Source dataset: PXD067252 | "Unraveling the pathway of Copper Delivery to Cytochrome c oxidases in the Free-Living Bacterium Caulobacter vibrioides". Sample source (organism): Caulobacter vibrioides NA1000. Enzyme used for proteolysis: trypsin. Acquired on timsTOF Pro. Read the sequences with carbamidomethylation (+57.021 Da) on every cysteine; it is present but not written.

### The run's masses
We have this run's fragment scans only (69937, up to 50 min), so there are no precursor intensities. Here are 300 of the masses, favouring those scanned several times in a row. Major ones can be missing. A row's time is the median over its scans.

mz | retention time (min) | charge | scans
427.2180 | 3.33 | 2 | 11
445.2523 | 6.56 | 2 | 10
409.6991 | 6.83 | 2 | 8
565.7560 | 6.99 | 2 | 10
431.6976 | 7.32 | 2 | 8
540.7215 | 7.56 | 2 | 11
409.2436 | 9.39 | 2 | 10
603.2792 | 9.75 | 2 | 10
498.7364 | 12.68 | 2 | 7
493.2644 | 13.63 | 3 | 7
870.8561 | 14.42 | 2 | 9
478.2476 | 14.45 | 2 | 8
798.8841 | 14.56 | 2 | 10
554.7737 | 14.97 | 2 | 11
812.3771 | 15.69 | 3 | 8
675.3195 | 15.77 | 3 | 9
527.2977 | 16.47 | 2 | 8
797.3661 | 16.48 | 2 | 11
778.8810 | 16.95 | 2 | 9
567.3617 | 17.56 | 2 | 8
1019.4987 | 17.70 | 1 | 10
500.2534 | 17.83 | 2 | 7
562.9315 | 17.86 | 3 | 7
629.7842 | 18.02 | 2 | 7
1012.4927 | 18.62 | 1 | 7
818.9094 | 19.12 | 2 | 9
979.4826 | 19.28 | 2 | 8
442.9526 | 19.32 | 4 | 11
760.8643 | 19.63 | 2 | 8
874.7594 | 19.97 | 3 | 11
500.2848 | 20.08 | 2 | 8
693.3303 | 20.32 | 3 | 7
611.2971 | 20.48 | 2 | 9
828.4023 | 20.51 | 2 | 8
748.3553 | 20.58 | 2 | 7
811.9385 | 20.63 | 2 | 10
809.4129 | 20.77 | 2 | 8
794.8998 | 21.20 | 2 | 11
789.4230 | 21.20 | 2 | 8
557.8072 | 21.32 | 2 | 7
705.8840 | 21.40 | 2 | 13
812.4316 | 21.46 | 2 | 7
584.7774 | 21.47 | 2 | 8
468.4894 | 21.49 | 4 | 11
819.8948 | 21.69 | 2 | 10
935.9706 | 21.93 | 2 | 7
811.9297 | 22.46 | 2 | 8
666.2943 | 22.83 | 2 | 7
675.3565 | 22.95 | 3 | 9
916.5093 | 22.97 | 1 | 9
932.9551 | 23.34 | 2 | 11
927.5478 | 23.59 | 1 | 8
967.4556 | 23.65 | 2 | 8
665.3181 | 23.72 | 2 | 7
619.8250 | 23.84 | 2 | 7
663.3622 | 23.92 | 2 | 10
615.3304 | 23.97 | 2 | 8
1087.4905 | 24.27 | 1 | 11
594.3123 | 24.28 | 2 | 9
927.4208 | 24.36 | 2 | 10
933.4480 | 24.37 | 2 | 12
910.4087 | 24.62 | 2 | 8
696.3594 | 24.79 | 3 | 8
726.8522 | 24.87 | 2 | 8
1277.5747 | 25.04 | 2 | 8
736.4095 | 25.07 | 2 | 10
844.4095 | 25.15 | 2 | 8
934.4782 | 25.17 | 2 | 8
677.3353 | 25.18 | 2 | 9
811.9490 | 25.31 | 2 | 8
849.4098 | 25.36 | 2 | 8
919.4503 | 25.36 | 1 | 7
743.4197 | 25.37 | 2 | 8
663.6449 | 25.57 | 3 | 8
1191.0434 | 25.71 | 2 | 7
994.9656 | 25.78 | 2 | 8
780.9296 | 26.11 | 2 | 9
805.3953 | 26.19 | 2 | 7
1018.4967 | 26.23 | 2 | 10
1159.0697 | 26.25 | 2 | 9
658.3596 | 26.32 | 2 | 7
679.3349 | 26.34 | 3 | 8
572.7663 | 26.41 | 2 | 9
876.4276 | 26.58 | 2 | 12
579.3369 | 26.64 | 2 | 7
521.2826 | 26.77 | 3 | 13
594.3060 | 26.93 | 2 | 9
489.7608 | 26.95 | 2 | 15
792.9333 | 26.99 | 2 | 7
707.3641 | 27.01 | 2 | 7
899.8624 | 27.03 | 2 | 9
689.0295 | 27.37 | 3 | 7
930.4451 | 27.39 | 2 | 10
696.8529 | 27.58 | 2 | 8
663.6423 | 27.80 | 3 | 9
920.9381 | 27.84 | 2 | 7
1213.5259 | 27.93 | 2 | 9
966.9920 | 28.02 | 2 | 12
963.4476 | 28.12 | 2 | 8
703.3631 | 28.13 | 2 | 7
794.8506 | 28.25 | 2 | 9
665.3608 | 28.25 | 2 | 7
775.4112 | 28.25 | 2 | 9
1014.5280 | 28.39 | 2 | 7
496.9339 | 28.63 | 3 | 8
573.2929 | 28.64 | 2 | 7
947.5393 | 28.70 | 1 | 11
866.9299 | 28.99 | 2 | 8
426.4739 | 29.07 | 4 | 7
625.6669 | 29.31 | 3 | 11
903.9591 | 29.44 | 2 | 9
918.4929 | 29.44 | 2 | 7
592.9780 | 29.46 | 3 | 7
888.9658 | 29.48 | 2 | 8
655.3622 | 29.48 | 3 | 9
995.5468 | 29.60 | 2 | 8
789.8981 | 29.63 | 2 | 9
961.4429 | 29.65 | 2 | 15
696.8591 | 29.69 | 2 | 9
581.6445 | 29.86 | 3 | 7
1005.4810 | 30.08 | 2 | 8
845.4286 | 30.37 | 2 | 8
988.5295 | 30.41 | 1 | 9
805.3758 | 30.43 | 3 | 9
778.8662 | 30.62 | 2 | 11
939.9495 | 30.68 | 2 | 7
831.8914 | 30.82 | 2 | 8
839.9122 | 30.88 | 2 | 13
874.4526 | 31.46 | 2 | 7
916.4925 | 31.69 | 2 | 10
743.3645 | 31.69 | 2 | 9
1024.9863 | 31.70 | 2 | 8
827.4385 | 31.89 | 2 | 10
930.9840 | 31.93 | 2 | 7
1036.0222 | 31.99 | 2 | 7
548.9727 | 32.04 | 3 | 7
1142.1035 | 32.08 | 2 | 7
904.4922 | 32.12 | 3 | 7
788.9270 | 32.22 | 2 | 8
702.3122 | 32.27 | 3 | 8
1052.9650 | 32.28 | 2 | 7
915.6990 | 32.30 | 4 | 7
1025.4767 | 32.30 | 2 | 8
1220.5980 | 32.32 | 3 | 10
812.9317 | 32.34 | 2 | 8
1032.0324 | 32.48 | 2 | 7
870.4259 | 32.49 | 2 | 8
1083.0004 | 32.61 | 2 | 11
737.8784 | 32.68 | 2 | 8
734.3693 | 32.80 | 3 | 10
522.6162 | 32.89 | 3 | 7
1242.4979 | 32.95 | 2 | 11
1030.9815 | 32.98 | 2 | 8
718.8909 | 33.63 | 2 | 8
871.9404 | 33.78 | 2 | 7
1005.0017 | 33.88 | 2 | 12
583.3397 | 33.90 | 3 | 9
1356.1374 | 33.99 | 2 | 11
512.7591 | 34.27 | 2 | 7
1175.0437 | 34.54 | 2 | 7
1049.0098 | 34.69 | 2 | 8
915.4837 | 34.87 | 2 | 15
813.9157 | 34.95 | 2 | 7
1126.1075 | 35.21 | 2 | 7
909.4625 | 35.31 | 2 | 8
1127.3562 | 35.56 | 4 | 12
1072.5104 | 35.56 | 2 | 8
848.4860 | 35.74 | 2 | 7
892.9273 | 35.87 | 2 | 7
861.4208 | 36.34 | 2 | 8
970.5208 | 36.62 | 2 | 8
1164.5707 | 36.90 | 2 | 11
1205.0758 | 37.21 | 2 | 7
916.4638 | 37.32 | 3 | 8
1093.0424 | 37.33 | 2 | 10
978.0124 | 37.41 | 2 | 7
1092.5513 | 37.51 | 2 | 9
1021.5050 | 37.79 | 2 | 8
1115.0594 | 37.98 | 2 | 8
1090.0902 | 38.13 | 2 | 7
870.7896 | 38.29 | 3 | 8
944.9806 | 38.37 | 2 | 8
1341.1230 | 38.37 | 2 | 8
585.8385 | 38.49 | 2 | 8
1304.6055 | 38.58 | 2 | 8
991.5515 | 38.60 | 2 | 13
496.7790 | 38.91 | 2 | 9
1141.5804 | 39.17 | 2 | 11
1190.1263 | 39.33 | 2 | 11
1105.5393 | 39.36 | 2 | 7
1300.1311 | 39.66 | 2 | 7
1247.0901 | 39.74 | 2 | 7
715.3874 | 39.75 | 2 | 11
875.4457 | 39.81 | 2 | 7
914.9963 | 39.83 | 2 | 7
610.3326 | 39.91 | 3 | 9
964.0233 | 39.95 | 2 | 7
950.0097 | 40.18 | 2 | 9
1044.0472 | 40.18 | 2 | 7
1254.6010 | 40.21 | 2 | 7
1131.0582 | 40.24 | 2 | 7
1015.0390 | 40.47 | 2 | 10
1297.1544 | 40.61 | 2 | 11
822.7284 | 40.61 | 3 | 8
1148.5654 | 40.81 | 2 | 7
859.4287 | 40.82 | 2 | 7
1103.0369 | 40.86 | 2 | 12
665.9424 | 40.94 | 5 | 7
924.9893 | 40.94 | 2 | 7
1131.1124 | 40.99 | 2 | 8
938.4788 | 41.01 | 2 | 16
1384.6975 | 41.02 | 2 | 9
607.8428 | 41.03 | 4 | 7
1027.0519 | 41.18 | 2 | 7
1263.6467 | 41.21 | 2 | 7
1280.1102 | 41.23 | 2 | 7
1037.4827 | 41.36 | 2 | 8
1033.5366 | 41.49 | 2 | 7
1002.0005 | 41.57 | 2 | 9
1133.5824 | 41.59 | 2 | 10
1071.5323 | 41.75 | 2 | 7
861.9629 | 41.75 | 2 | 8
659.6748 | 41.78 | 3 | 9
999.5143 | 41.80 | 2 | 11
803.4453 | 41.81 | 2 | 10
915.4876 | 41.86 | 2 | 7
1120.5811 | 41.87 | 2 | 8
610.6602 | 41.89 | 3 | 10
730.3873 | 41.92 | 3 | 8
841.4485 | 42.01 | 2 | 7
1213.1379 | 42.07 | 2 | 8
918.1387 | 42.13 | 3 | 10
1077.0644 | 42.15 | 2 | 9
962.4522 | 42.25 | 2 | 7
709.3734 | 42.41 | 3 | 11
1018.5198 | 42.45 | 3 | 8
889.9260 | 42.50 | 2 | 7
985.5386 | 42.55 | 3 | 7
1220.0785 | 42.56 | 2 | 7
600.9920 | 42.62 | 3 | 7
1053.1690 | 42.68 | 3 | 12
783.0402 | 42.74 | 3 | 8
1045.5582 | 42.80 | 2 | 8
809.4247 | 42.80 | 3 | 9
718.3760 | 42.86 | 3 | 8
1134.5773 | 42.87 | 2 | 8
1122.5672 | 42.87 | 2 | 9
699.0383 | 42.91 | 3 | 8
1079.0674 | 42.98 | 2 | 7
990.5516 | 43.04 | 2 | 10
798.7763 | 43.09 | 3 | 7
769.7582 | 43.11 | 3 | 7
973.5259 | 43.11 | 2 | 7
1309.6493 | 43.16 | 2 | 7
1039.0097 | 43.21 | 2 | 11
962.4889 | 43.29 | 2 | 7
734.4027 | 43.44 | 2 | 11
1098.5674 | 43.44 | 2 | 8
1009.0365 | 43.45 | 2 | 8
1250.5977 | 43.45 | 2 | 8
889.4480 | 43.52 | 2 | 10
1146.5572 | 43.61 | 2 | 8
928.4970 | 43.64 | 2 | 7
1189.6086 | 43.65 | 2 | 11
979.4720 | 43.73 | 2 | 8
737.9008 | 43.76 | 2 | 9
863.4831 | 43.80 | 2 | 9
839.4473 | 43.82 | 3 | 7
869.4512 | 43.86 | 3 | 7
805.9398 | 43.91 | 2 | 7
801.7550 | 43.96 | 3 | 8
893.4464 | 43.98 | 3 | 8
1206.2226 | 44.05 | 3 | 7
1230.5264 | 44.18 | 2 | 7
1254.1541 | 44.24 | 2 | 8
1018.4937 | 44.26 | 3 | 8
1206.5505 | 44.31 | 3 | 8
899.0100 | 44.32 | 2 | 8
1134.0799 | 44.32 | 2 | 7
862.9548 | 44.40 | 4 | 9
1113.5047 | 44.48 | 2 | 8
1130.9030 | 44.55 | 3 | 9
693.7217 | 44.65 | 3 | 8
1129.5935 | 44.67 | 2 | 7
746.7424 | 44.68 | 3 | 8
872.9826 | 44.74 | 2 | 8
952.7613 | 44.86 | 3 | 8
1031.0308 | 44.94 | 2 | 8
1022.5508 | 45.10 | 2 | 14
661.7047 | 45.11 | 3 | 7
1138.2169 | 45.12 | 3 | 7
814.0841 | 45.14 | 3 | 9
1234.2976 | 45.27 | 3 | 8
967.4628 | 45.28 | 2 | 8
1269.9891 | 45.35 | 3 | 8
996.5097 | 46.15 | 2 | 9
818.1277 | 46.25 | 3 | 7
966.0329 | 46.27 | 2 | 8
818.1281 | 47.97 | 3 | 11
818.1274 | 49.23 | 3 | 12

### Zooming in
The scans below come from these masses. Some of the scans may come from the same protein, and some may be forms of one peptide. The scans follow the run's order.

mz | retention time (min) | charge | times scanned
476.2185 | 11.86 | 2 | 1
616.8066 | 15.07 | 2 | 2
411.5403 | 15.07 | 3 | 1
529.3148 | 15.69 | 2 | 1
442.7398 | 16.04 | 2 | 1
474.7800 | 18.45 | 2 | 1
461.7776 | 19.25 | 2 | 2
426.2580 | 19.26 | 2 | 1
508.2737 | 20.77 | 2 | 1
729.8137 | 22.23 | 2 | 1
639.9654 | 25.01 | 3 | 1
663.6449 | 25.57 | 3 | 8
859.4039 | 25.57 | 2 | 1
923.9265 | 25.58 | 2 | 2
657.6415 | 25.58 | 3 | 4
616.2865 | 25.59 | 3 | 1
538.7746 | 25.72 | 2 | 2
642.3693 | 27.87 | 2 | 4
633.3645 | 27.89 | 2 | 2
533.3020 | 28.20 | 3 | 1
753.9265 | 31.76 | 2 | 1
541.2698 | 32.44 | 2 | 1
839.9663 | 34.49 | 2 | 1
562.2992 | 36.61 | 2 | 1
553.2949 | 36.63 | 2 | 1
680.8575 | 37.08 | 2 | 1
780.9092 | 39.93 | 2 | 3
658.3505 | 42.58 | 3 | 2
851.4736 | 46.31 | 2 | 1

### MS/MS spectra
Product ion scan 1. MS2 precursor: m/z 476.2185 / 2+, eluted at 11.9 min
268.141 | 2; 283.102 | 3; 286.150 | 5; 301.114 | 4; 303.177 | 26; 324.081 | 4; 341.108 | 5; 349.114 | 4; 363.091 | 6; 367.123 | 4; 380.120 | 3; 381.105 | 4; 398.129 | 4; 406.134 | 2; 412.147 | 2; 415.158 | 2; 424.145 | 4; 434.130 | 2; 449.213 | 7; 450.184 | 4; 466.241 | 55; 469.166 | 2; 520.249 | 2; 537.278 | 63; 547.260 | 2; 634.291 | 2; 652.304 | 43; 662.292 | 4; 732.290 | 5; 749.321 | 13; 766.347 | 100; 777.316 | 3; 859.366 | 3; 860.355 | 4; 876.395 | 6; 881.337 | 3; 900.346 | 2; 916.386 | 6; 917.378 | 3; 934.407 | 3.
Peak labels: none
Call: unknown

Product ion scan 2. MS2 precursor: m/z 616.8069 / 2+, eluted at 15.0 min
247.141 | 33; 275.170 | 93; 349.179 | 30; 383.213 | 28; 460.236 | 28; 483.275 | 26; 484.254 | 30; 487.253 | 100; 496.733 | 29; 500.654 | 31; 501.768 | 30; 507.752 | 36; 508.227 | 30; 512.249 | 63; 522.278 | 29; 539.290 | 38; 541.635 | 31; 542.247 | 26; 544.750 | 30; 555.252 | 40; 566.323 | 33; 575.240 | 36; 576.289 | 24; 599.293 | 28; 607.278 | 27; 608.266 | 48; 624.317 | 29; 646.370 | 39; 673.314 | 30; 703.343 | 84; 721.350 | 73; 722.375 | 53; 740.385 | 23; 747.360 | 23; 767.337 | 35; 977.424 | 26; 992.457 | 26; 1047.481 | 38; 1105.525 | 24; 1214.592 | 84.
Peak labels: y3+ = 275.170; y5+ = 487.253; y6+ = 624.317; y7+ = 721.350; y9+ = 1047.481; b4+ = 512.249; b9++ = 508.227; y6-NH3+ = 607.278; y7-H2O+ = 703.343; a4+ = 484.254
Call: KGYYPHPDGAK (confidence 99%)
Source protein: Ribosomal-protein-S18-alanine acetyltransferase (CCNA_00056, A0A0H3C3N4)

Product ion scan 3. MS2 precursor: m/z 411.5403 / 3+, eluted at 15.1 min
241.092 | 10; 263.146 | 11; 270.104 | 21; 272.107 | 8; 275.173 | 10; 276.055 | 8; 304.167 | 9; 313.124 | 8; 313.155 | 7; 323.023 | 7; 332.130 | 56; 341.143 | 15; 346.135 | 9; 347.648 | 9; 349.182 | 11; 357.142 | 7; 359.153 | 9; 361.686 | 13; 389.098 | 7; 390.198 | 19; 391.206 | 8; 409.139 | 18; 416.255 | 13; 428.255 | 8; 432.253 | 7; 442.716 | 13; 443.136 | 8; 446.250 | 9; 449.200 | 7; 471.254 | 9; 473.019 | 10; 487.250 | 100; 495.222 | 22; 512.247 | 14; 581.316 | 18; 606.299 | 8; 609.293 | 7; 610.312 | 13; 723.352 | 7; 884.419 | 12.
The same neutral mass as scan 2, in a different charge state and at about the same time. The peaks in common include that scan's b4+, y3+ and y5+.
Peak labels: y3+ = 275.173; y4+ = 390.198; y5+ = 487.250; y8+ = 884.419; y8++ = 442.716; b3+ = 349.182; b4+ = 512.247; b5+ = 609.293; y6-H2O+ = 606.299; b4-NH3+ = 495.222; internal PDGA = 341.143
Call: KGYYPHPDGAK (confidence 99%)
Source protein: Ribosomal-protein-S18-alanine acetyltransferase (CCNA_00056, A0A0H3C3N4)

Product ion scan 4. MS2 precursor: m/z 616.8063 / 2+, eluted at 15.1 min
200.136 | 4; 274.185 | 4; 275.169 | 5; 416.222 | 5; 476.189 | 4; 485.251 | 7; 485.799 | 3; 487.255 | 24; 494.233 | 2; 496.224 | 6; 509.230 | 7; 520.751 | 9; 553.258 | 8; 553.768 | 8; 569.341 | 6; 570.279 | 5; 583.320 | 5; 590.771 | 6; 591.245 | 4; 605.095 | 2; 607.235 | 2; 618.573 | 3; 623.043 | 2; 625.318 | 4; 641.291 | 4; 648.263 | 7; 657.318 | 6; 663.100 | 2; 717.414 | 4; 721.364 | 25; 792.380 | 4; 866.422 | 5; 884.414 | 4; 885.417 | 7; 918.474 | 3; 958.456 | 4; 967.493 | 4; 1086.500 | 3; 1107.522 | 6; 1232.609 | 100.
The same neutral mass as scan 3, at another charge and at about the same time. Shared peaks include that scan's y3+, y5+ and y8+.
Peak labels: y3+ = 275.169; y5+ = 487.255; y7+ = 721.364; y8+ = 884.414; b8+ = 958.456; b10+ = 1086.500; y8-H2O+ = 866.422; b4-H2O+ = 494.233; prec+ = 1232.609
Call: KGYYPHPDGAK (confidence 99%)
Source protein: Ribosomal-protein-S18-alanine acetyltransferase (CCNA_00056, A0A0H3C3N4)

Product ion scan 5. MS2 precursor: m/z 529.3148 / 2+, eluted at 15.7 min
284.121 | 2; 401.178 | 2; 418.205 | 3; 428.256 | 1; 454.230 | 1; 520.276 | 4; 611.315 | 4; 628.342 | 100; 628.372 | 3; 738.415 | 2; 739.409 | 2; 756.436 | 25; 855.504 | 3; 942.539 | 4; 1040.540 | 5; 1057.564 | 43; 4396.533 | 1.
Peak labels: none
Call: no confident match
A peptide near this m/z would explain some peaks: DSVKPLNER, charge 2, m/z 529.29; its peaks: y3+ = 418.205; y5+ = 628.342; y6+ = 756.436; y7+ = 855.504; y8+ = 942.539

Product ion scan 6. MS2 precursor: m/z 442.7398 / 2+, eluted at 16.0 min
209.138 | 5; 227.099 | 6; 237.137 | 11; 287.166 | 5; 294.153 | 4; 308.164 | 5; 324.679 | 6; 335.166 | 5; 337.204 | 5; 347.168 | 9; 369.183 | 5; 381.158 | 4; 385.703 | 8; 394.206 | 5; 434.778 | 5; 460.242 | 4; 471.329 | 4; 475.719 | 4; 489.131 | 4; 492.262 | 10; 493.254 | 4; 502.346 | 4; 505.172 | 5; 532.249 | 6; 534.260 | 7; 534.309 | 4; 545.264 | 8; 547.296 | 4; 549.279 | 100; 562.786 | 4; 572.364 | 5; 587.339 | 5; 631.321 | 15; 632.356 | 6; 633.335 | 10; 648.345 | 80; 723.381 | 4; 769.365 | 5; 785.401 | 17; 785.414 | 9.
Peak labels: y4+ = 492.262; y5+ = 549.279; y6+ = 648.345; y6++ = 324.679; y7+ = 785.401; b2+ = 237.137; b6+ = 547.296; y5-NH3+ = 532.249; y6-NH3+ = 631.321; a2+ = 209.138
Call: VHVGPGYR (confidence 99%)
Source protein: Toxin protein higB (higB, A0A0H3CE12)

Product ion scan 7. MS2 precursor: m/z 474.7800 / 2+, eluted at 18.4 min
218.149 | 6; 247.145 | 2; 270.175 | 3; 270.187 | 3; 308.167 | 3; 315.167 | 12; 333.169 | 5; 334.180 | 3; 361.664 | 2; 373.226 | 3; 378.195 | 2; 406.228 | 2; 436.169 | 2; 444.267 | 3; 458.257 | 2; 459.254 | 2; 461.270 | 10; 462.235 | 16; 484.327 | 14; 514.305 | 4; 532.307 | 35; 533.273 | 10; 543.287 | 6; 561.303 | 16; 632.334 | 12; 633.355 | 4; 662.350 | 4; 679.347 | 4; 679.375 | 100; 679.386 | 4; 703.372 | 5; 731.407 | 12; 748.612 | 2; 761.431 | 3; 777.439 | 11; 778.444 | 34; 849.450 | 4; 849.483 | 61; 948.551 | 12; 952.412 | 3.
Peak labels: y2+ = 218.149; y4+ = 461.270; y5+ = 532.307; y6+ = 679.375; y7+ = 778.444; y8+ = 849.483; b7+ = 731.407; y3-H2O+ = 315.167; y6-NH3+ = 662.350; prec+ = 948.551; internal VF = 247.145; internal FAKD = 462.235
Call: VAVFAKDAK (confidence 99%)
Source protein: Large ribosomal subunit protein uL1 (rplA, B8H0P3)

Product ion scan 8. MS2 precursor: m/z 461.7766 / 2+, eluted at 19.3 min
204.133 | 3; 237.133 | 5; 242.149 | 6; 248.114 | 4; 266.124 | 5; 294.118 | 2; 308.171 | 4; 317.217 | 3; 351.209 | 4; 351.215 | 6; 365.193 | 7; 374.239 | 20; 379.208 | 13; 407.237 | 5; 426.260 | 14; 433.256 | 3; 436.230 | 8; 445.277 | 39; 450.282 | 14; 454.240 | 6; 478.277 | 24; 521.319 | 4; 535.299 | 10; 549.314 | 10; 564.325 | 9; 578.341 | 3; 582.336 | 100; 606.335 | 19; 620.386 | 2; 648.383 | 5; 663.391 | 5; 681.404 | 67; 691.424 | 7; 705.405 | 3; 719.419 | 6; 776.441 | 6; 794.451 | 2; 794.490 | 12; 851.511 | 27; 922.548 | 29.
Peak labels: y2+ = 204.133; y3+ = 317.217; y4+ = 374.239; y5+ = 445.277; y6+ = 582.336; y7+ = 681.404; y8+ = 794.490; y9+ = 851.511; y9++ = 426.260; b3+ = 242.149; b5+ = 478.277; b6+ = 549.314; b7+ = 606.335; b8+ = 719.419; b9+ = 776.441; b8-H2O++ = 351.209; a5+ = 450.282; a6+ = 521.319; a7+ = 578.341; a8+ = 691.424; prec+ = 922.548; internal VH = 237.133; internal HAG = 266.124; internal VHA = 308.171; internal VHAG = 365.193; internal HAGI = 379.208; internal GIVH = 407.237
Call: AGIVHAGIGK (confidence 99%)
Source protein: Large ribosomal subunit protein uL1 (rplA, B8H0P3)

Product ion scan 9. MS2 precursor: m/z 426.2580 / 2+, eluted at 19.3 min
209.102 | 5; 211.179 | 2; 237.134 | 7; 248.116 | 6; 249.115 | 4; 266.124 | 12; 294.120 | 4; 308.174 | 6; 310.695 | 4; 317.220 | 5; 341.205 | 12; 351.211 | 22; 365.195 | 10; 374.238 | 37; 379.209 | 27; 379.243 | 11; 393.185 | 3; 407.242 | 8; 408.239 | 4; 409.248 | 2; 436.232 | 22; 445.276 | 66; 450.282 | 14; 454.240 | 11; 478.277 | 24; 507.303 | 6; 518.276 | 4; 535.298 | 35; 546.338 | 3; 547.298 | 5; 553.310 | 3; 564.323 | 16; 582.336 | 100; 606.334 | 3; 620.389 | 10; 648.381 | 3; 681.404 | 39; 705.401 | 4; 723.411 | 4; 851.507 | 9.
Relative to scan 8, this peptide measures about 71.04 Da lighter. The peaks in common include scan 8's y3+, y4+, y5+, y6+ and y7+. Moved by the same mass: scan 8's b5+ to 407.242 (b4+ here), b6+ to 478.277 (b5+ here), b7+ to 535.298 (b6+ here), b8+ to 648.381 (b7+ here), b9+ to 705.401 (b8+ here).
Peak labels: y3+ = 317.220; y4+ = 374.238; y5+ = 445.276; y6+ = 582.336; y7+ = 681.404; y7++ = 341.205; b4+ = 407.242; b5+ = 478.277; b6+ = 535.298; b7+ = 648.381; b8+ = 705.401; a4+ = 379.243; a5+ = 450.282; a6+ = 507.303; a7+ = 620.389; prec+ = 851.507; internal HA = 209.102; internal VH = 237.134; internal HAG = 266.124; internal VHA = 308.174; internal VHAG = 365.195; internal HAGI = 379.209
Call: GIVHAGIGK (confidence 99%)
Source protein: Large ribosomal subunit protein uL1 (rplA, B8H0P3)

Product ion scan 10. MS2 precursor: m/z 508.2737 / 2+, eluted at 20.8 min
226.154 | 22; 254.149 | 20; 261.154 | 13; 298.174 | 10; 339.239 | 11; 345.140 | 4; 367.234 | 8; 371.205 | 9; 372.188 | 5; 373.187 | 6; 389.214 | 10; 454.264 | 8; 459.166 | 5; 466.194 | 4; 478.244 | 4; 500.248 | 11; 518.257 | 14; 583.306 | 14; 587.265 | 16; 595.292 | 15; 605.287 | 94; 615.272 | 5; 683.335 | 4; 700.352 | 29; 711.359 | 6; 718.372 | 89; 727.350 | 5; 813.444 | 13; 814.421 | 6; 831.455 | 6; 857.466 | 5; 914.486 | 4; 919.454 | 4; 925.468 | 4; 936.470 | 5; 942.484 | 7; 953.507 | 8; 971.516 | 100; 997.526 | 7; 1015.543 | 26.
Peak labels: y2+ = 261.154; y3+ = 389.214; y4+ = 518.257; y5+ = 605.287; y6+ = 718.372; y7+ = 831.455; y8+ = 914.486; b3+ = 298.174; y3-H2O+ = 371.205; y3-NH3+ = 372.188; y4-H2O+ = 500.248; y6-H2O+ = 700.352; y7-H2O+ = 813.444; y7-NH3+ = 814.421; prec+ = 1015.543; internal SEQ = 345.140
Call: TT[-18.0106]LLSEQNK (confidence 65%); alternatively T[-18.0106]TLLSEQNK (confidence 20%); alternatively anything else (confidence 15%)
Same sequence; the site is what is uncertain.
Source protein: Large ribosomal subunit protein uL23 (rplW, B8H4D6)

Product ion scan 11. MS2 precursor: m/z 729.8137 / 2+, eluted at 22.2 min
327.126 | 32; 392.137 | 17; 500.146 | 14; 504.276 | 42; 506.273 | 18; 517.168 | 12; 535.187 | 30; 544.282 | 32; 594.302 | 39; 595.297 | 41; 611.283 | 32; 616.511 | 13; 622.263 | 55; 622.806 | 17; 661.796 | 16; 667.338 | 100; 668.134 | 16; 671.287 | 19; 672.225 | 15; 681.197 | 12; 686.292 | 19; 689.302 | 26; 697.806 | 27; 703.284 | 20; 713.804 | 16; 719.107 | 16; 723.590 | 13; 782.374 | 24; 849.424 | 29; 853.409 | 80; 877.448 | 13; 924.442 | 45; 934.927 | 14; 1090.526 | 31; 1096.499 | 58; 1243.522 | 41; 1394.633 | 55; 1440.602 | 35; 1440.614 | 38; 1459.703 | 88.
Peak labels: y4+ = 504.276; y5+ = 667.338; y6+ = 782.374; y7+ = 853.409; y8+ = 924.442; y10+ = 1096.499; y11+ = 1243.522; y11++ = 622.263; y12++ = 686.292; b5+ = 535.187; b5-H2O+ = 517.168
Call: SQM[+15.9949]GDAADYSEIR (confidence 99%)
Source protein: Probable transcriptional regulatory protein CCNA_03352 (CCNA_03352, B8H462)

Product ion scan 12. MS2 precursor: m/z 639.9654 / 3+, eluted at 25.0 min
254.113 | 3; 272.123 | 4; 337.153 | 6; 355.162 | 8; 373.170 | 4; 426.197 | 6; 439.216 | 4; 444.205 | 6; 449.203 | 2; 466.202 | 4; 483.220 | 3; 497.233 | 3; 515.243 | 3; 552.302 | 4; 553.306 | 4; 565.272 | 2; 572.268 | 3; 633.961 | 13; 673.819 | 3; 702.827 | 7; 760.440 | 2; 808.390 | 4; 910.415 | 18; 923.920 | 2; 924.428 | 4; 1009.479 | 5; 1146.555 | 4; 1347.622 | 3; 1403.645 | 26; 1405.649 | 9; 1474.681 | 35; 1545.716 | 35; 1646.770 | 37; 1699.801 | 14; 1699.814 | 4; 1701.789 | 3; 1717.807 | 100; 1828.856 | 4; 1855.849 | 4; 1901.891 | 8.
Peak labels: y3+ = 439.216; y4+ = 552.302; y8+ = 910.415; y9+ = 1009.479; y10+ = 1146.555; y12++ = 673.819; y13+ = 1403.645; y14+ = 1474.681; y15+ = 1545.716; y16+ = 1646.770; y17+ = 1717.807; y18++ = 923.920; b3+ = 272.123; b4+ = 373.170; b5+ = 444.205; b6+ = 515.243; b7+ = 572.268; y10-NH3++ = 565.272; y17-H2O+ = 1699.801; y18-H2O+ = 1828.856; b3-H2O+ = 254.113; b4-H2O+ = 355.162; b5-H2O+ = 426.197; b6-H2O+ = 497.233; prec-H2O+++ = 633.961; y18++ isotope = 924.428
Call: AEATAAGAEHVGADDLYEK (confidence 99%)
Source protein: Large ribosomal subunit protein uL1 (rplA, B8H0P3)

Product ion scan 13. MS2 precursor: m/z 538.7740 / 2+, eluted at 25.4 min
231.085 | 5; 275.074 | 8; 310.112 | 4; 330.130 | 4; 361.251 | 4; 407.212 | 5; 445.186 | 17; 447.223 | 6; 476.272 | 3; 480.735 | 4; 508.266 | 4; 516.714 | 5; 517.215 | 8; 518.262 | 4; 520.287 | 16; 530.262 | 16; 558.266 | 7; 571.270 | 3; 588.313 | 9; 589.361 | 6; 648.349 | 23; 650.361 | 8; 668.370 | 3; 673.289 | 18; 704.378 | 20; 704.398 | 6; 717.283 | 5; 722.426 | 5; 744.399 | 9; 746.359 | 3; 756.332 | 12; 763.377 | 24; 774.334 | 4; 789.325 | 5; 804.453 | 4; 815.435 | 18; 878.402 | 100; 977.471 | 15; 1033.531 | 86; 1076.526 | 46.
Peak labels: y4+ = 520.287; y5+ = 648.349; y6+ = 763.377; y7+ = 878.402; y8+ = 977.471; prec-NH3++ = 530.262; internal VDD = 330.130
Call: VVDDQLTMR (confidence 99%)
Source protein: Chemotaxis receiver domain protein cheYII (CCNA_00446, A0A0H3C4P3)

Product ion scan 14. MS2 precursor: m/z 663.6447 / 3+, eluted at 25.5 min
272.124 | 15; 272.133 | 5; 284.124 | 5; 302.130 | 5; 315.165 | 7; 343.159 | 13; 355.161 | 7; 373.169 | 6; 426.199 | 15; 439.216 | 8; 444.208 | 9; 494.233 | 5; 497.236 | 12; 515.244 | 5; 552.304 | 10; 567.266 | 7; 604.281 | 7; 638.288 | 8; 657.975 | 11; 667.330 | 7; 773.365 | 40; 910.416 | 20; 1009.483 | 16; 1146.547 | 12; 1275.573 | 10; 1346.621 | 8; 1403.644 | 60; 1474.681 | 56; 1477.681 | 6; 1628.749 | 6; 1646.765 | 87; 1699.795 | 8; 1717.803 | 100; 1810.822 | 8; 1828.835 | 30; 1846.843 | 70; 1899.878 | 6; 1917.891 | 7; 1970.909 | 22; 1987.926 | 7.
Against scan 12, this peptide measures about 71.04 Da heavier. Shared peaks include that scan's y4+, y8+, y9+, y10+, y13+, y14+, y16+ and y17+. Moved by the same mass: that scan's b3+ to 343.159 (b4+ here), b4+ to 444.208 (b5+ here), b5+ to 515.244 (b6+ here).
Peak labels: y3+ = 439.216; y4+ = 552.304; y5+ = 667.330; y8+ = 910.416; y9+ = 1009.483; y10+ = 1146.547; y11+ = 1275.573; y11++ = 638.288; y12+ = 1346.621; y13+ = 1403.644; y14+ = 1474.681; y15++ = 773.365; y16+ = 1646.765; y17+ = 1717.803; y18+ = 1846.843; y19+ = 1917.891; b3+ = 272.124; b4+ = 343.159; b5+ = 444.208; b6+ = 515.244; b14++ = 604.281; y16-H2O+ = 1628.749; y17-H2O+ = 1699.795; y18-H2O+ = 1828.835; y19-H2O+ = 1899.878; b5-H2O+ = 426.199; b6-H2O+ = 497.236; a4+ = 315.165; prec-NH3+++ = 657.975; internal AEAT = 373.169
Call: AAEATAAGAEHVGADDLYEK (confidence 99%)
Source protein: Large ribosomal subunit protein uL1 (rplA, B8H0P3)

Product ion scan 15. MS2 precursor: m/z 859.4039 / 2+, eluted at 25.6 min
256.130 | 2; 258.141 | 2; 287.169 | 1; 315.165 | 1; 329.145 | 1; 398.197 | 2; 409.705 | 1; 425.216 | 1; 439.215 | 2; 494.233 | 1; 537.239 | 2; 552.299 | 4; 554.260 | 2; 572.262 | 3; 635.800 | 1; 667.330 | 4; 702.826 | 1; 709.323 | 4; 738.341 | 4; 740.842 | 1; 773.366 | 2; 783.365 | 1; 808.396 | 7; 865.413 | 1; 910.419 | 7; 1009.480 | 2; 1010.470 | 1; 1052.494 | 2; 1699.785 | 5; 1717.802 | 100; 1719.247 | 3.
Against scan 12, the neutral mass is about 200.08 Da lighter. The peaks in common include that scan's y3+, y4+, y8+ and y9+. Shifted by that mass: scan 12's b6+ to 315.165 (b4+ here).
Peak labels: y3+ = 439.215; y4+ = 552.299; y5+ = 667.330; y8+ = 910.419; y9+ = 1009.480; y15++ = 773.366; b4+ = 315.165; b7+ = 572.262; b8+ = 709.323; b9+ = 808.396; b10+ = 865.413; y2-H2O+ = 258.141; b6-H2O+ = 425.216; b7-H2O+ = 554.260; a4+ = 287.169; prec+ = 1717.802; internal AGAE = 329.145
Call: ATAAGAEHVGADDLYEK (confidence 99%)
Source protein: Large ribosomal subunit protein uL1 (rplA, B8H0P3)

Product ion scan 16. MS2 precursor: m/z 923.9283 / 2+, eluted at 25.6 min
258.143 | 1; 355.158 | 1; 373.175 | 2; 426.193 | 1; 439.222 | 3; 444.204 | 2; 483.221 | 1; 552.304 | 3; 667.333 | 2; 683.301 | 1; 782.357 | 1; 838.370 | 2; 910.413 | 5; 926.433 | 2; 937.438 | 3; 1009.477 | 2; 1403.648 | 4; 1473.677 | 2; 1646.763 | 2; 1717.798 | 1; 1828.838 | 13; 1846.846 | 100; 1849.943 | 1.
Relative to scan 12, the neutral mass is about 71.03 Da lighter. Shared peaks include that scan's y3+, y4+, y8+, y9+, y13+, y16+ and y17+. Moved by the same mass: that scan's b5+ to 373.175 (b4+ here), b6+ to 444.204 (b5+ here).
Peak labels: y3+ = 439.222; y4+ = 552.304; y5+ = 667.333; y6+ = 782.357; y8+ = 910.413; y9+ = 1009.477; y13+ = 1403.648; y16+ = 1646.763; y17+ = 1717.798; b4+ = 373.175; b5+ = 444.204; b9+ = 838.370; b10+ = 937.438; y2-H2O+ = 258.143; b4-H2O+ = 355.158; b5-H2O+ = 426.193; b6-H2O+ = 483.221; b8-H2O+ = 683.301; prec+ = 1846.846
Call: EATAAGAEHVGADDLYEK (confidence 99%)
Source protein: Large ribosomal subunit protein uL1 (rplA, B8H0P3)

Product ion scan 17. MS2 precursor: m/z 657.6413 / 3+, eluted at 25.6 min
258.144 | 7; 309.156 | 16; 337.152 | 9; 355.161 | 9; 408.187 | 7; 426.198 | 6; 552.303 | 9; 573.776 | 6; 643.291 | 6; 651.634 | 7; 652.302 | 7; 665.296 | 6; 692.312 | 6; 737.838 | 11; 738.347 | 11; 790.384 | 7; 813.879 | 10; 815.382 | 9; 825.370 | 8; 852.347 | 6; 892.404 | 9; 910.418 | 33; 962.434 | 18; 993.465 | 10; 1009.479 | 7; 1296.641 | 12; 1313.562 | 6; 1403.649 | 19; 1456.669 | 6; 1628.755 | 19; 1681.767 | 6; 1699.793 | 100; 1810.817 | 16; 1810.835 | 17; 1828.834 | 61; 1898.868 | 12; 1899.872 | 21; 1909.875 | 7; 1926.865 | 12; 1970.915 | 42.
Against scan 14, this peptide measures about 18.01 Da lighter. The peaks in common include that scan's y4+, y8+, y9+ and y13+. Moved by the same mass: scan 14's b5+ to 426.198, y16+ to 1628.755, y17+ to 1699.793, y18+ to 1828.834, y19+ to 1899.872.
Peak labels: y4+ = 552.303; y8+ = 910.418; y9+ = 1009.479; y10++ = 573.776; y13+ = 1403.649; y14++ = 737.838; y16+ = 1628.755; y17+ = 1699.793; y18+ = 1828.834; y19+ = 1899.872; b5+ = 426.198; b10+ = 825.370; b11+ = 962.434; y2-H2O+ = 258.144; y8-H2O+ = 892.404; y12-NH3++ = 665.296; y14-H2O+ = 1456.669; y17-H2O+ = 1681.767; y18-H2O+ = 1810.817; b5-H2O+ = 408.187; prec-H2O+++ = 651.634; prec+ = 1970.915; internal AEAT[-18.0106] = 355.161
Call: AAEAT[-18.0106]AAGAEHVGADDLYEK (confidence 70%); alternatively AAE[-18.0106]ATAAGAEHVGADDLYEK (confidence 15%); alternatively anything else (confidence 15%)
Same sequence; the site is what is uncertain.
Source protein: Large ribosomal subunit protein uL1 (rplA, B8H0P3)

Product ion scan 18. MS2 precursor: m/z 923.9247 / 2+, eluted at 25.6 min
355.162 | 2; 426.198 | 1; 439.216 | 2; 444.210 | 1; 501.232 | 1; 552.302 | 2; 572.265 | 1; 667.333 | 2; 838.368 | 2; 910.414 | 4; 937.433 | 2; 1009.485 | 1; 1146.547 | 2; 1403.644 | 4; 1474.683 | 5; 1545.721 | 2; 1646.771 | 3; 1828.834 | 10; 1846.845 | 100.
Same precursor as scan 16 and at about the same time. Shared peaks include that scan's b10+, y3+, y4+, y5+, y8+, y9+, y13+ and y16+.
Peak labels: y3+ = 439.216; y4+ = 552.302; y5+ = 667.333; y8+ = 910.414; y9+ = 1009.485; y10+ = 1146.547; y13+ = 1403.644; y14+ = 1474.683; y15+ = 1545.721; y16+ = 1646.771; b5+ = 444.210; b6+ = 501.232; b7+ = 572.265; b9+ = 838.368; b10+ = 937.433; b4-H2O+ = 355.162; b5-H2O+ = 426.198; prec+ = 1846.845
Call: EATAAGAEHVGADDLYEK (confidence 99%)
Source protein: Large ribosomal subunit protein uL1 (rplA, B8H0P3)

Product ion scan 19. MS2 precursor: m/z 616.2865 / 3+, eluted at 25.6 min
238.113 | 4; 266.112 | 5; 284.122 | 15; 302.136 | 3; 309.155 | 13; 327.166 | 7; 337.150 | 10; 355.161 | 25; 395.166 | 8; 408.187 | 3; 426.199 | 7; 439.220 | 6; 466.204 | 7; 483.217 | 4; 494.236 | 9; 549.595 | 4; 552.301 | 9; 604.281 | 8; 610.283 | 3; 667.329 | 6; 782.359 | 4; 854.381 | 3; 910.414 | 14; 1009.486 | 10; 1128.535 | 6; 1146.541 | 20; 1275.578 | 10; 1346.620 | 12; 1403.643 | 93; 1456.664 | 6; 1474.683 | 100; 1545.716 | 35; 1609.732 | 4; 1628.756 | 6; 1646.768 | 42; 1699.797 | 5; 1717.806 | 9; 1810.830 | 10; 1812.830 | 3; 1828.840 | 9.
The same neutral mass as scan 18, at another charge and at about the same time. The peaks in common include scan 18's y5+, y8+, y9+, y10+, y13+, y14+, y15+ and y16+.
Peak labels: y3+ = 439.220; y4+ = 552.301; y5+ = 667.329; y6+ = 782.359; y8+ = 910.414; y9+ = 1009.486; y10+ = 1146.541; y11+ = 1275.578; y12+ = 1346.620; y13+ = 1403.643; y14+ = 1474.683; y15+ = 1545.716; y16+ = 1646.768; y16+++ = 549.595; y17+ = 1717.806; b3+ = 302.136; y10-H2O+ = 1128.535; y14-H2O+ = 1456.664; y16-H2O+ = 1628.756; y17-H2O+ = 1699.797; b3-H2O+ = 284.122; b4-H2O+ = 355.161; b5-H2O+ = 426.199; b6-H2O+ = 483.217; prec-H2O+++ = 610.283; internal GAEH = 395.166
Call: EATAAGAEHVGADDLYEK (confidence 99%)
Source protein: Large ribosomal subunit protein uL1 (rplA, B8H0P3)

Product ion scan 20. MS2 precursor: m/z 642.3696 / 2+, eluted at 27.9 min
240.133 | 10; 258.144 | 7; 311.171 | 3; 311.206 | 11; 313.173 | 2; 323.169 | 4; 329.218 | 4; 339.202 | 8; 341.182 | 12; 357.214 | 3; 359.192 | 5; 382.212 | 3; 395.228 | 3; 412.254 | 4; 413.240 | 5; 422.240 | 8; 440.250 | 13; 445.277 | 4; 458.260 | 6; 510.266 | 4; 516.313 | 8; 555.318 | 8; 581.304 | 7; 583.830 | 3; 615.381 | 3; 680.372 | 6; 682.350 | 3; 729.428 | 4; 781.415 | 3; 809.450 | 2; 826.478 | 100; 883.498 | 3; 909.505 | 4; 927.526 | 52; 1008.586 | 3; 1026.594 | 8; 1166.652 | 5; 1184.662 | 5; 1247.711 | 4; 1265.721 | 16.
Peak labels: y4+ = 445.277; y5+ = 516.313; y6+ = 615.381; y7+ = 729.428; y8+ = 826.478; y9+ = 927.526; y10+ = 1026.594; y12+ = 1184.662; b3+ = 258.144; b4+ = 357.214; b5+ = 458.260; b6+ = 555.318; y8-NH3+ = 809.450; y10-H2O+ = 1008.586; y12-H2O+ = 1166.652; y12-H2O++ = 583.830; b3-H2O+ = 240.133; b4-H2O+ = 339.202; b5-H2O+ = 440.250; a4+ = 329.218; internal PNV = 311.171; internal GTVT = 359.192; internal PNVAQ = 510.266; internal PNVAQA = 581.304
Call: VGTVTPNVAQAVK (confidence 99%)
Source protein: Large ribosomal subunit protein uL1 (rplA, B8H0P3)

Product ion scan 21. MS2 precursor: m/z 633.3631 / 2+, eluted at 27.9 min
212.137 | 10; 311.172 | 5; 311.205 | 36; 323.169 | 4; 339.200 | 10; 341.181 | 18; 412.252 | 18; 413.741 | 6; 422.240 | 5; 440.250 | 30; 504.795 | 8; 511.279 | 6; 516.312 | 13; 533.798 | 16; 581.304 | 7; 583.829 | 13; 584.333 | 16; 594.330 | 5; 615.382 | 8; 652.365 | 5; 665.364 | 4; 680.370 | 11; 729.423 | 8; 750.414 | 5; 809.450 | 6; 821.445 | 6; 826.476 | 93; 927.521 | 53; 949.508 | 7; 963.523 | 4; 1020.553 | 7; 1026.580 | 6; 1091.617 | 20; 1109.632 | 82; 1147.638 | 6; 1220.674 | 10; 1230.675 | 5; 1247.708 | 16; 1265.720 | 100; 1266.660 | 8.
Against scan 20, this peptide measures about 18.01 Da lighter. Shared peaks include scan 20's y5+, y6+, y7+, y8+, y9+ and y10+. Moved by the same mass: that scan's b4+ to 339.200, b5+ to 440.250.
Peak labels: y5+ = 516.312; y6+ = 615.382; y7+ = 729.423; y8+ = 826.476; y8++ = 413.741; y9+ = 927.521; y10+ = 1026.580; y11+ = 1109.632; y12++ = 583.829; b4+ = 339.200; b5+ = 440.250; b8+ = 750.414; b9+ = 821.445; b10+ = 949.508; b11+ = 1020.553; y8-NH3+ = 809.450; y10-H2O++ = 504.795; y11-H2O+ = 1091.617; b5-H2O+ = 422.240; a3+ = 212.137; a4+ = 311.205; a5+ = 412.252; prec+ = 1265.720; internal PNV = 311.172; internal GT[-18.0106]VT = 341.181; internal PNVAQA = 581.304; y12++ isotope = 584.333
Call: VGT[-18.0106]VTPNVAQAVK (confidence 90%)
Source protein: Large ribosomal subunit protein uL1 (rplA, B8H0P3)

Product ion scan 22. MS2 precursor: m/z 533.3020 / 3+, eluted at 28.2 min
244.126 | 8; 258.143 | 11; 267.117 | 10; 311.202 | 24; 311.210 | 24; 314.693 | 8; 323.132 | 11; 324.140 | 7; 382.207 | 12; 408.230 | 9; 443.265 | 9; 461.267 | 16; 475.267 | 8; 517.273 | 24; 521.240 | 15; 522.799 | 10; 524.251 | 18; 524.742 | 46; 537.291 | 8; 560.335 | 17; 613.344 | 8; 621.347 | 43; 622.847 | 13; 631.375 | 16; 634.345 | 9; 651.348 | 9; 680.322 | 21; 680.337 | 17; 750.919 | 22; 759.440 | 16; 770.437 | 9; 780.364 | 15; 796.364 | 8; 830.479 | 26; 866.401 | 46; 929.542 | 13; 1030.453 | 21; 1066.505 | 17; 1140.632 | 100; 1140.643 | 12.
Compared with scan 20, this peptide measures about 314.16 Da heavier. Recurring here: that scan's b3+. Shifted by that mass: that scan's y4+ to 759.440 (y7+ here), y5+ to 830.479 (y8+ here), y6+ to 929.542 (y9+ here), y8+ to 1140.632 (y11+ here).
Peak labels: y4+ = 461.267; y5+ = 560.335; y6+ = 631.375; y7+ = 759.440; y8+ = 830.479; y9+ = 929.542; y11+ = 1140.632; y12++ = 621.347; b3+ = 258.143; y4-H2O+ = 443.265; b7-H2O+ = 651.348; internal PNVA = 382.207
Call: VGTVTPNVAQAVKDAK (confidence 99%)
Source protein: Large ribosomal subunit protein uL1 (rplA, B8H0P3)

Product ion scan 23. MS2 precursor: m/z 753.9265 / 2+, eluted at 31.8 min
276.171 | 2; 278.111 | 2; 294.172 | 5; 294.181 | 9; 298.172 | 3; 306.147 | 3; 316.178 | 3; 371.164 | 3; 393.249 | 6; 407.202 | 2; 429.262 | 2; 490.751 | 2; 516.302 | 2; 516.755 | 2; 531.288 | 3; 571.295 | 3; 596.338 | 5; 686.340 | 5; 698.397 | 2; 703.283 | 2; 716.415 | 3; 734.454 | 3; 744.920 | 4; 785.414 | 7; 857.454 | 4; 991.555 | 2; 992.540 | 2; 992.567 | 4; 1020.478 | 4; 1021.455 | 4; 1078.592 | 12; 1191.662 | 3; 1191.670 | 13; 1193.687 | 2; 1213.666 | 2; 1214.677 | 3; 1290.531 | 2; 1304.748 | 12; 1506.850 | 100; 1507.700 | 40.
Peak labels: y2+ = 294.181; y3+ = 393.249; y6+ = 734.454; y8+ = 991.555; y9+ = 1078.592; y10+ = 1191.670; y10++ = 596.338; y11+ = 1304.748; b5+ = 516.302; b11+ = 1213.666; y2-H2O+ = 276.171; y9-NH3++ = 531.288; b3-H2O+ = 298.172; prec-H2O++ = 744.920; prec+ = 1506.850; b11+ isotope = 1214.677
Call: TTLLSEQNKVVFK (confidence 99%)
Source protein: Large ribosomal subunit protein uL23 (rplW, B8H4D6)

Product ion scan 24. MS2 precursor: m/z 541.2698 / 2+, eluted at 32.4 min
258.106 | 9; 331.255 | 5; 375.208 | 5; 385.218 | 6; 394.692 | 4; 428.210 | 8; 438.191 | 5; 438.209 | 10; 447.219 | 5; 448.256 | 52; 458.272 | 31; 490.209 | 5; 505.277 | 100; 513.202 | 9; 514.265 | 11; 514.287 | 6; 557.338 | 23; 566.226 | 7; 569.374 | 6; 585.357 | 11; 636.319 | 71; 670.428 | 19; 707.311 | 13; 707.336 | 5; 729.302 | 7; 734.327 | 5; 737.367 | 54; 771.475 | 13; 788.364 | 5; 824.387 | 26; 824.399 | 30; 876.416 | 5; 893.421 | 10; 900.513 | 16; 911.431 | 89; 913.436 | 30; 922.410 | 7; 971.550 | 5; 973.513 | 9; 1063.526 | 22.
Peak labels: y4+ = 448.256; y5+ = 505.277; y6+ = 636.319; y7+ = 737.367; y8+ = 824.399; y9+ = 911.431; b9+ = 788.364; y9-H2O+ = 893.421; y9-H2O++ = 447.219
Call: GLSSTMGPGFK (confidence 99%)
Source protein: Large ribosomal subunit protein uL1 (rplA, B8H0P3)

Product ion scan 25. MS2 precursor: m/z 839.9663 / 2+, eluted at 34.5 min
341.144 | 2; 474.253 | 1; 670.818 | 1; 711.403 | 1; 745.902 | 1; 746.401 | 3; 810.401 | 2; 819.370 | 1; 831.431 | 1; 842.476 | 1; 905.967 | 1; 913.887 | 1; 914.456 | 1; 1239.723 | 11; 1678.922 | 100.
Peak labels: y12+ = 1239.723; y15-H2O++ = 745.902; y15-NH3++ = 746.401; prec+ = 1678.922
Call: GLPGDLRPVGGGVSELR (confidence 60%); alternatively anything else (confidence 40%)
Source protein: Toxin protein higB (higB, A0A0H3CE12), if the peptide is right

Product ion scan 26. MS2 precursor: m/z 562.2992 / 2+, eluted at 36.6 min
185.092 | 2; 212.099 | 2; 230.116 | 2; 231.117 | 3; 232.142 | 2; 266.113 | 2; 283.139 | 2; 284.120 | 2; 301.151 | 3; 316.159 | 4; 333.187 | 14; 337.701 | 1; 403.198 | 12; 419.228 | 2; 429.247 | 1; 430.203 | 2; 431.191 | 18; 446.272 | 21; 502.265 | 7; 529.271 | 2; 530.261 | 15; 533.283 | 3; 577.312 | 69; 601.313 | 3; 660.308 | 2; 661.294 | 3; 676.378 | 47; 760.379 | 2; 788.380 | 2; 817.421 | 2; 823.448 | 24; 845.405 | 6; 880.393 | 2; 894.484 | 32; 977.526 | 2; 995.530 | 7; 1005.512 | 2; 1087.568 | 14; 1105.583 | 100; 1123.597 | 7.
Peak labels: y2+ = 232.142; y3+ = 333.187; y4+ = 446.272; y5+ = 577.312; y6+ = 676.378; y7+ = 823.448; y8+ = 894.484; y9+ = 995.530; b2+ = 230.116; b3+ = 301.151; y3-NH3+ = 316.159; y4-NH3+ = 429.247; y9-H2O+ = 977.526; b3-H2O+ = 283.139; b3-NH3+ = 284.120; b4-H2O+ = 430.203; b4-NH3+ = 431.191; b5-H2O+ = 529.271; b5-NH3+ = 530.261; b6-NH3+ = 661.294; prec+ = 1123.597; internal VM = 231.117; internal MLTG = 403.198; internal TAFV = 419.228
Call: QTAFVMLTGR (confidence 99%)
Source protein: Chemotaxis receiver domain protein cheYII (CCNA_00446, A0A0H3C4P3)

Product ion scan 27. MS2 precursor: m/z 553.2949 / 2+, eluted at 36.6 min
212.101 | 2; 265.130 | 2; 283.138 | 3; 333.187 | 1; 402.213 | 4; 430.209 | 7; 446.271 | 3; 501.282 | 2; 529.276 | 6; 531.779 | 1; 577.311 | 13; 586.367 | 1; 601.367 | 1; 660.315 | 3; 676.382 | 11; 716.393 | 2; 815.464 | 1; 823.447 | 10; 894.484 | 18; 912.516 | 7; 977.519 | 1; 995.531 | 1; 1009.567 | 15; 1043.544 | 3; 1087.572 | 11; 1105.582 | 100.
Against scan 26, this peptide measures about 18.01 Da lighter. The peaks in common include scan 26's y3+, y4+, y5+, y6+, y7+ and y8+. Moved by the same mass: that scan's b2+ to 212.101, b3+ to 283.138, y9+ to 977.519.
Peak labels: y3+ = 333.187; y4+ = 446.271; y5+ = 577.311; y6+ = 676.382; y7+ = 823.447; y8+ = 894.484; y9+ = 977.519; b2+ = 212.101; b3+ = 283.138; b4+ = 430.209; b5+ = 529.276; b6+ = 660.315; b3-H2O+ = 265.130; a4+ = 402.213; a5+ = 501.282; prec+ = 1105.582
Call: QT[-18.0106]AFVMLTGR (confidence 80%); alternatively anything else (confidence 20%)
Source protein: Chemotaxis receiver domain protein cheYII (CCNA_00446, A0A0H3C4P3), if the peptide is right

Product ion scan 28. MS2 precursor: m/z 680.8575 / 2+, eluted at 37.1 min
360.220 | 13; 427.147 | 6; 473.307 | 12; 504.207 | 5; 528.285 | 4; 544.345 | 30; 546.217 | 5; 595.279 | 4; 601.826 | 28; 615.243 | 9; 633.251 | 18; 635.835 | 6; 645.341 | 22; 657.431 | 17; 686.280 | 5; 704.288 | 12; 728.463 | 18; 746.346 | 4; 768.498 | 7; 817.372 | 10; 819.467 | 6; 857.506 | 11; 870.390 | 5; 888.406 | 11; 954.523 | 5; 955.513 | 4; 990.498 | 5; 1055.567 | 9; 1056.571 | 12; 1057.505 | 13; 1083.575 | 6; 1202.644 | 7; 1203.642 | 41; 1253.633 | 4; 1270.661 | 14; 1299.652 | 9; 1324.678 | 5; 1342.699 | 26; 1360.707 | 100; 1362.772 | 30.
Peak labels: y3+ = 360.220; y4+ = 473.307; y5+ = 544.345; y6+ = 657.431; y7+ = 728.463; y8+ = 857.506; y9+ = 954.523; y10+ = 1055.567; y10++ = 528.285; y11+ = 1202.644; y11++ = 601.826; y12++ = 645.341; b5+ = 504.207; b6+ = 633.251; b7+ = 704.288; b8+ = 817.372; b9+ = 888.406; b6-H2O+ = 615.243; b7-H2O+ = 686.280; b9-H2O+ = 870.390; prec+ = 1360.707
Call: ASFTD[-18.0106]EALAINVK (confidence 65%); alternatively ASFT[-18.0106]DEALAINVK (confidence 20%); alternatively anything else (confidence 15%)
Same sequence; the site is what is uncertain.
Source protein: Large ribosomal subunit protein uL1 (rplA, B8H0P3)

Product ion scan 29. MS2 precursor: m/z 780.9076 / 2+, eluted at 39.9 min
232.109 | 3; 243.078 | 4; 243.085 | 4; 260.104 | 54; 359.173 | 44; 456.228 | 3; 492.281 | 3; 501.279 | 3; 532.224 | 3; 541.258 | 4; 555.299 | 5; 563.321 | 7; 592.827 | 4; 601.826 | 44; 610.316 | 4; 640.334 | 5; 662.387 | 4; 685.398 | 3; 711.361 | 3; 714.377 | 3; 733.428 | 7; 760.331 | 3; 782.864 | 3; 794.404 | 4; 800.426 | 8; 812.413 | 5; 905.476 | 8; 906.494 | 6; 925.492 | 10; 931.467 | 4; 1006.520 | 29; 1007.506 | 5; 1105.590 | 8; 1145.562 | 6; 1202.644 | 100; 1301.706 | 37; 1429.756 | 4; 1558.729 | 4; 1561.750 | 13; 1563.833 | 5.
Peak labels: y4+ = 492.281; y5+ = 563.321; y6+ = 662.387; y7+ = 733.428; y9+ = 905.476; y10+ = 1006.520; y11+ = 1105.590; y12+ = 1202.644; y12++ = 601.826; y13+ = 1301.706; y14+ = 1429.756; b2+ = 260.104; b3+ = 359.173; b4+ = 456.228; b5+ = 555.299; y12-H2O++ = 592.827; b2-NH3+ = 243.078; a2+ = 232.109; internal PVTGDA = 541.258
Call: MQVPVTGDAVATLMK (confidence 99%)
Source protein: Probable transcriptional regulatory protein CCNA_03352 (CCNA_03352, B8H462)

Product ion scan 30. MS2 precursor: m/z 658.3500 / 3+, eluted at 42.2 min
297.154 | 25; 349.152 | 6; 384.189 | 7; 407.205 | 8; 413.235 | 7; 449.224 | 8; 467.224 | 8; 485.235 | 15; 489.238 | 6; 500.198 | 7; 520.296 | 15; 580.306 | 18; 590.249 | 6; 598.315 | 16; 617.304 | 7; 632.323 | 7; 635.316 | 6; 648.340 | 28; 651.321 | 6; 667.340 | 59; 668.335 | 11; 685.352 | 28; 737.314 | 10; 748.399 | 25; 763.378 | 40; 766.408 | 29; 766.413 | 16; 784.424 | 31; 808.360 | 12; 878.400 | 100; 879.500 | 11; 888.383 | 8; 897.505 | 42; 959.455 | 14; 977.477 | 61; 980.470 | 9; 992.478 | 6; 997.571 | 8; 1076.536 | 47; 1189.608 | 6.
Against scan 13, the neutral mass is about 896.49 Da heavier. Recurring here: scan 13's y4+, y5+, y6+, y7+ and y8+.
Peak labels: y3+ = 407.205; y4+ = 520.296; y5+ = 648.340; y6+ = 763.378; y7+ = 878.400; y8+ = 977.477; y8++ = 489.238; y9+ = 1076.536; y10+ = 1189.608; b3+ = 297.154; b4+ = 384.189; b5+ = 485.235; b6+ = 598.315; b7+ = 685.352; b8+ = 784.424; b9+ = 897.505; y8-H2O+ = 959.455; b5-H2O+ = 467.224; b6-H2O+ = 580.306; b7-H2O+ = 667.340; b7-NH3+ = 668.335; b8-H2O+ = 766.408; b9-H2O+ = 879.500
Call: PQASTISVLVVDDQLTMR (confidence 99%)
Source protein: Chemotaxis receiver domain protein cheYII (CCNA_00446, A0A0H3C4P3)

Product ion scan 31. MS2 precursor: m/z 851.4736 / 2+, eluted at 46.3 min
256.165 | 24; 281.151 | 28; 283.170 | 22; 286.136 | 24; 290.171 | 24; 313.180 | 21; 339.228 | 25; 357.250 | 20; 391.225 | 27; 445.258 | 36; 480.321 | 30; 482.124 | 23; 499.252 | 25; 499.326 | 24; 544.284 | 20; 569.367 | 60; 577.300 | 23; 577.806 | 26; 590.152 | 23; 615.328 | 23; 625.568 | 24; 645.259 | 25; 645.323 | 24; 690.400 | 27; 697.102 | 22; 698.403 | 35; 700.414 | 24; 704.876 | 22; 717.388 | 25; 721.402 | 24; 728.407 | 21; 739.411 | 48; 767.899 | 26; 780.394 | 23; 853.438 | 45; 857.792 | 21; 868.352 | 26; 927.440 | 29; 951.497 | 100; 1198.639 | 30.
Peak labels: y3+ = 290.171; y4+ = 391.225; b6+ = 569.367; b7+ = 698.403; b12+ = 1198.639; b5-H2O+ = 480.321
Call: AIVTLAEGQSIDITTGL (confidence 90%)
Source protein: Large ribosomal subunit protein uL23 (rplW, B8H4D6)

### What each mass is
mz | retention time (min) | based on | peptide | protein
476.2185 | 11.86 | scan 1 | unknown | -
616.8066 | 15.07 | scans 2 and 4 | KGYYPHPDGAK | Ribosomal-protein-S18-alanine acetyltransferase (A0A0H3C3N4)
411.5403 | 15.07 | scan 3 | KGYYPHPDGAK | Ribosomal-protein-S18-alanine acetyltransferase (A0A0H3C3N4)
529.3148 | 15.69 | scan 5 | unknown | -
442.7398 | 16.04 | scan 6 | VHVGPGYR | higB
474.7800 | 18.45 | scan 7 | VAVFAKDAK | rplA
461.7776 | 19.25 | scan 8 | AGIVHAGIGK | rplA
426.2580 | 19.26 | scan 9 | GIVHAGIGK | rplA
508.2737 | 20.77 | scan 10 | TT[-18.0106]LLSEQNK (site uncertain) | rplW
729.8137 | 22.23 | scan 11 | SQM[+15.9949]GDAADYSEIR | CCNA_03352
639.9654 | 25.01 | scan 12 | AEATAAGAEHVGADDLYEK | rplA
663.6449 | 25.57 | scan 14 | AAEATAAGAEHVGADDLYEK | rplA
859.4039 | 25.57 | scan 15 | ATAAGAEHVGADDLYEK | rplA
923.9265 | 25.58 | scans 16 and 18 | EATAAGAEHVGADDLYEK | rplA
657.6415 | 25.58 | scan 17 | AAEAT[-18.0106]AAGAEHVGADDLYEK (site uncertain) | rplA
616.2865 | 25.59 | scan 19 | EATAAGAEHVGADDLYEK | rplA
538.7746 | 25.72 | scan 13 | VVDDQLTMR | Chemotaxis receiver domain protein cheYII (A0A0H3C4P3)
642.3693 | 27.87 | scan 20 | VGTVTPNVAQAVK | rplA
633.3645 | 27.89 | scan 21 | VGT[-18.0106]VTPNVAQAVK | rplA
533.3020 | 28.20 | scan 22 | VGTVTPNVAQAVKDAK | rplA
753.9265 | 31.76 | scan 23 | TTLLSEQNKVVFK | rplW
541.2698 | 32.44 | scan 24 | GLSSTMGPGFK | rplA
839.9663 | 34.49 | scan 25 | GLPGDLRPVGGGVSELR (uncertain) | higB, if the peptide is right
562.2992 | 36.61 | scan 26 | QTAFVMLTGR | Chemotaxis receiver domain protein cheYII (A0A0H3C4P3)
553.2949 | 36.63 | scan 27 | QT[-18.0106]AFVMLTGR (uncertain) | Chemotaxis receiver domain protein cheYII (A0A0H3C4P3), if the peptide is right
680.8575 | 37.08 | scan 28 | ASFTD[-18.0106]EALAINVK (site uncertain) | rplA
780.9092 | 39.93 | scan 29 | MQVPVTGDAVATLMK | CCNA_03352
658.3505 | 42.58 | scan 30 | PQASTISVLVVDDQLTMR | Chemotaxis receiver domain protein cheYII (A0A0H3C4P3)
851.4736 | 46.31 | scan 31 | AIVTLAEGQSIDITTGL | rplW

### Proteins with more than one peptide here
- Scans 7, 8, 9, 12, 14, 15, 16, 17, 18, 19, 20, 21, 22, 24 and 28: 11 peptides of Large ribosomal subunit protein uL1 (rplA, B8H0P3). These scans cover residues 73-101, 140-155, 166-188 and 211-221 of its 229 residues.
- Scans 10, 23 and 31: 3 peptides of Large ribosomal subunit protein uL23 (rplW, B8H4D6). These scans cover residues 20-32 and 82-98 of its 98 residues.
- Scans 11 and 29: 2 peptides of Probable transcriptional regulatory protein CCNA_03352 (CCNA_03352, B8H462). These scans cover residues 73-85 and 208-222 of its 251 residues.
- Scans 13, 26 and 30: 3 peptides of Chemotaxis receiver domain protein cheYII (CCNA_00446, A0A0H3C4P3). These scans cover residues 2-19 and 81-90 of its 129 residues. Scan 27 may belong here too.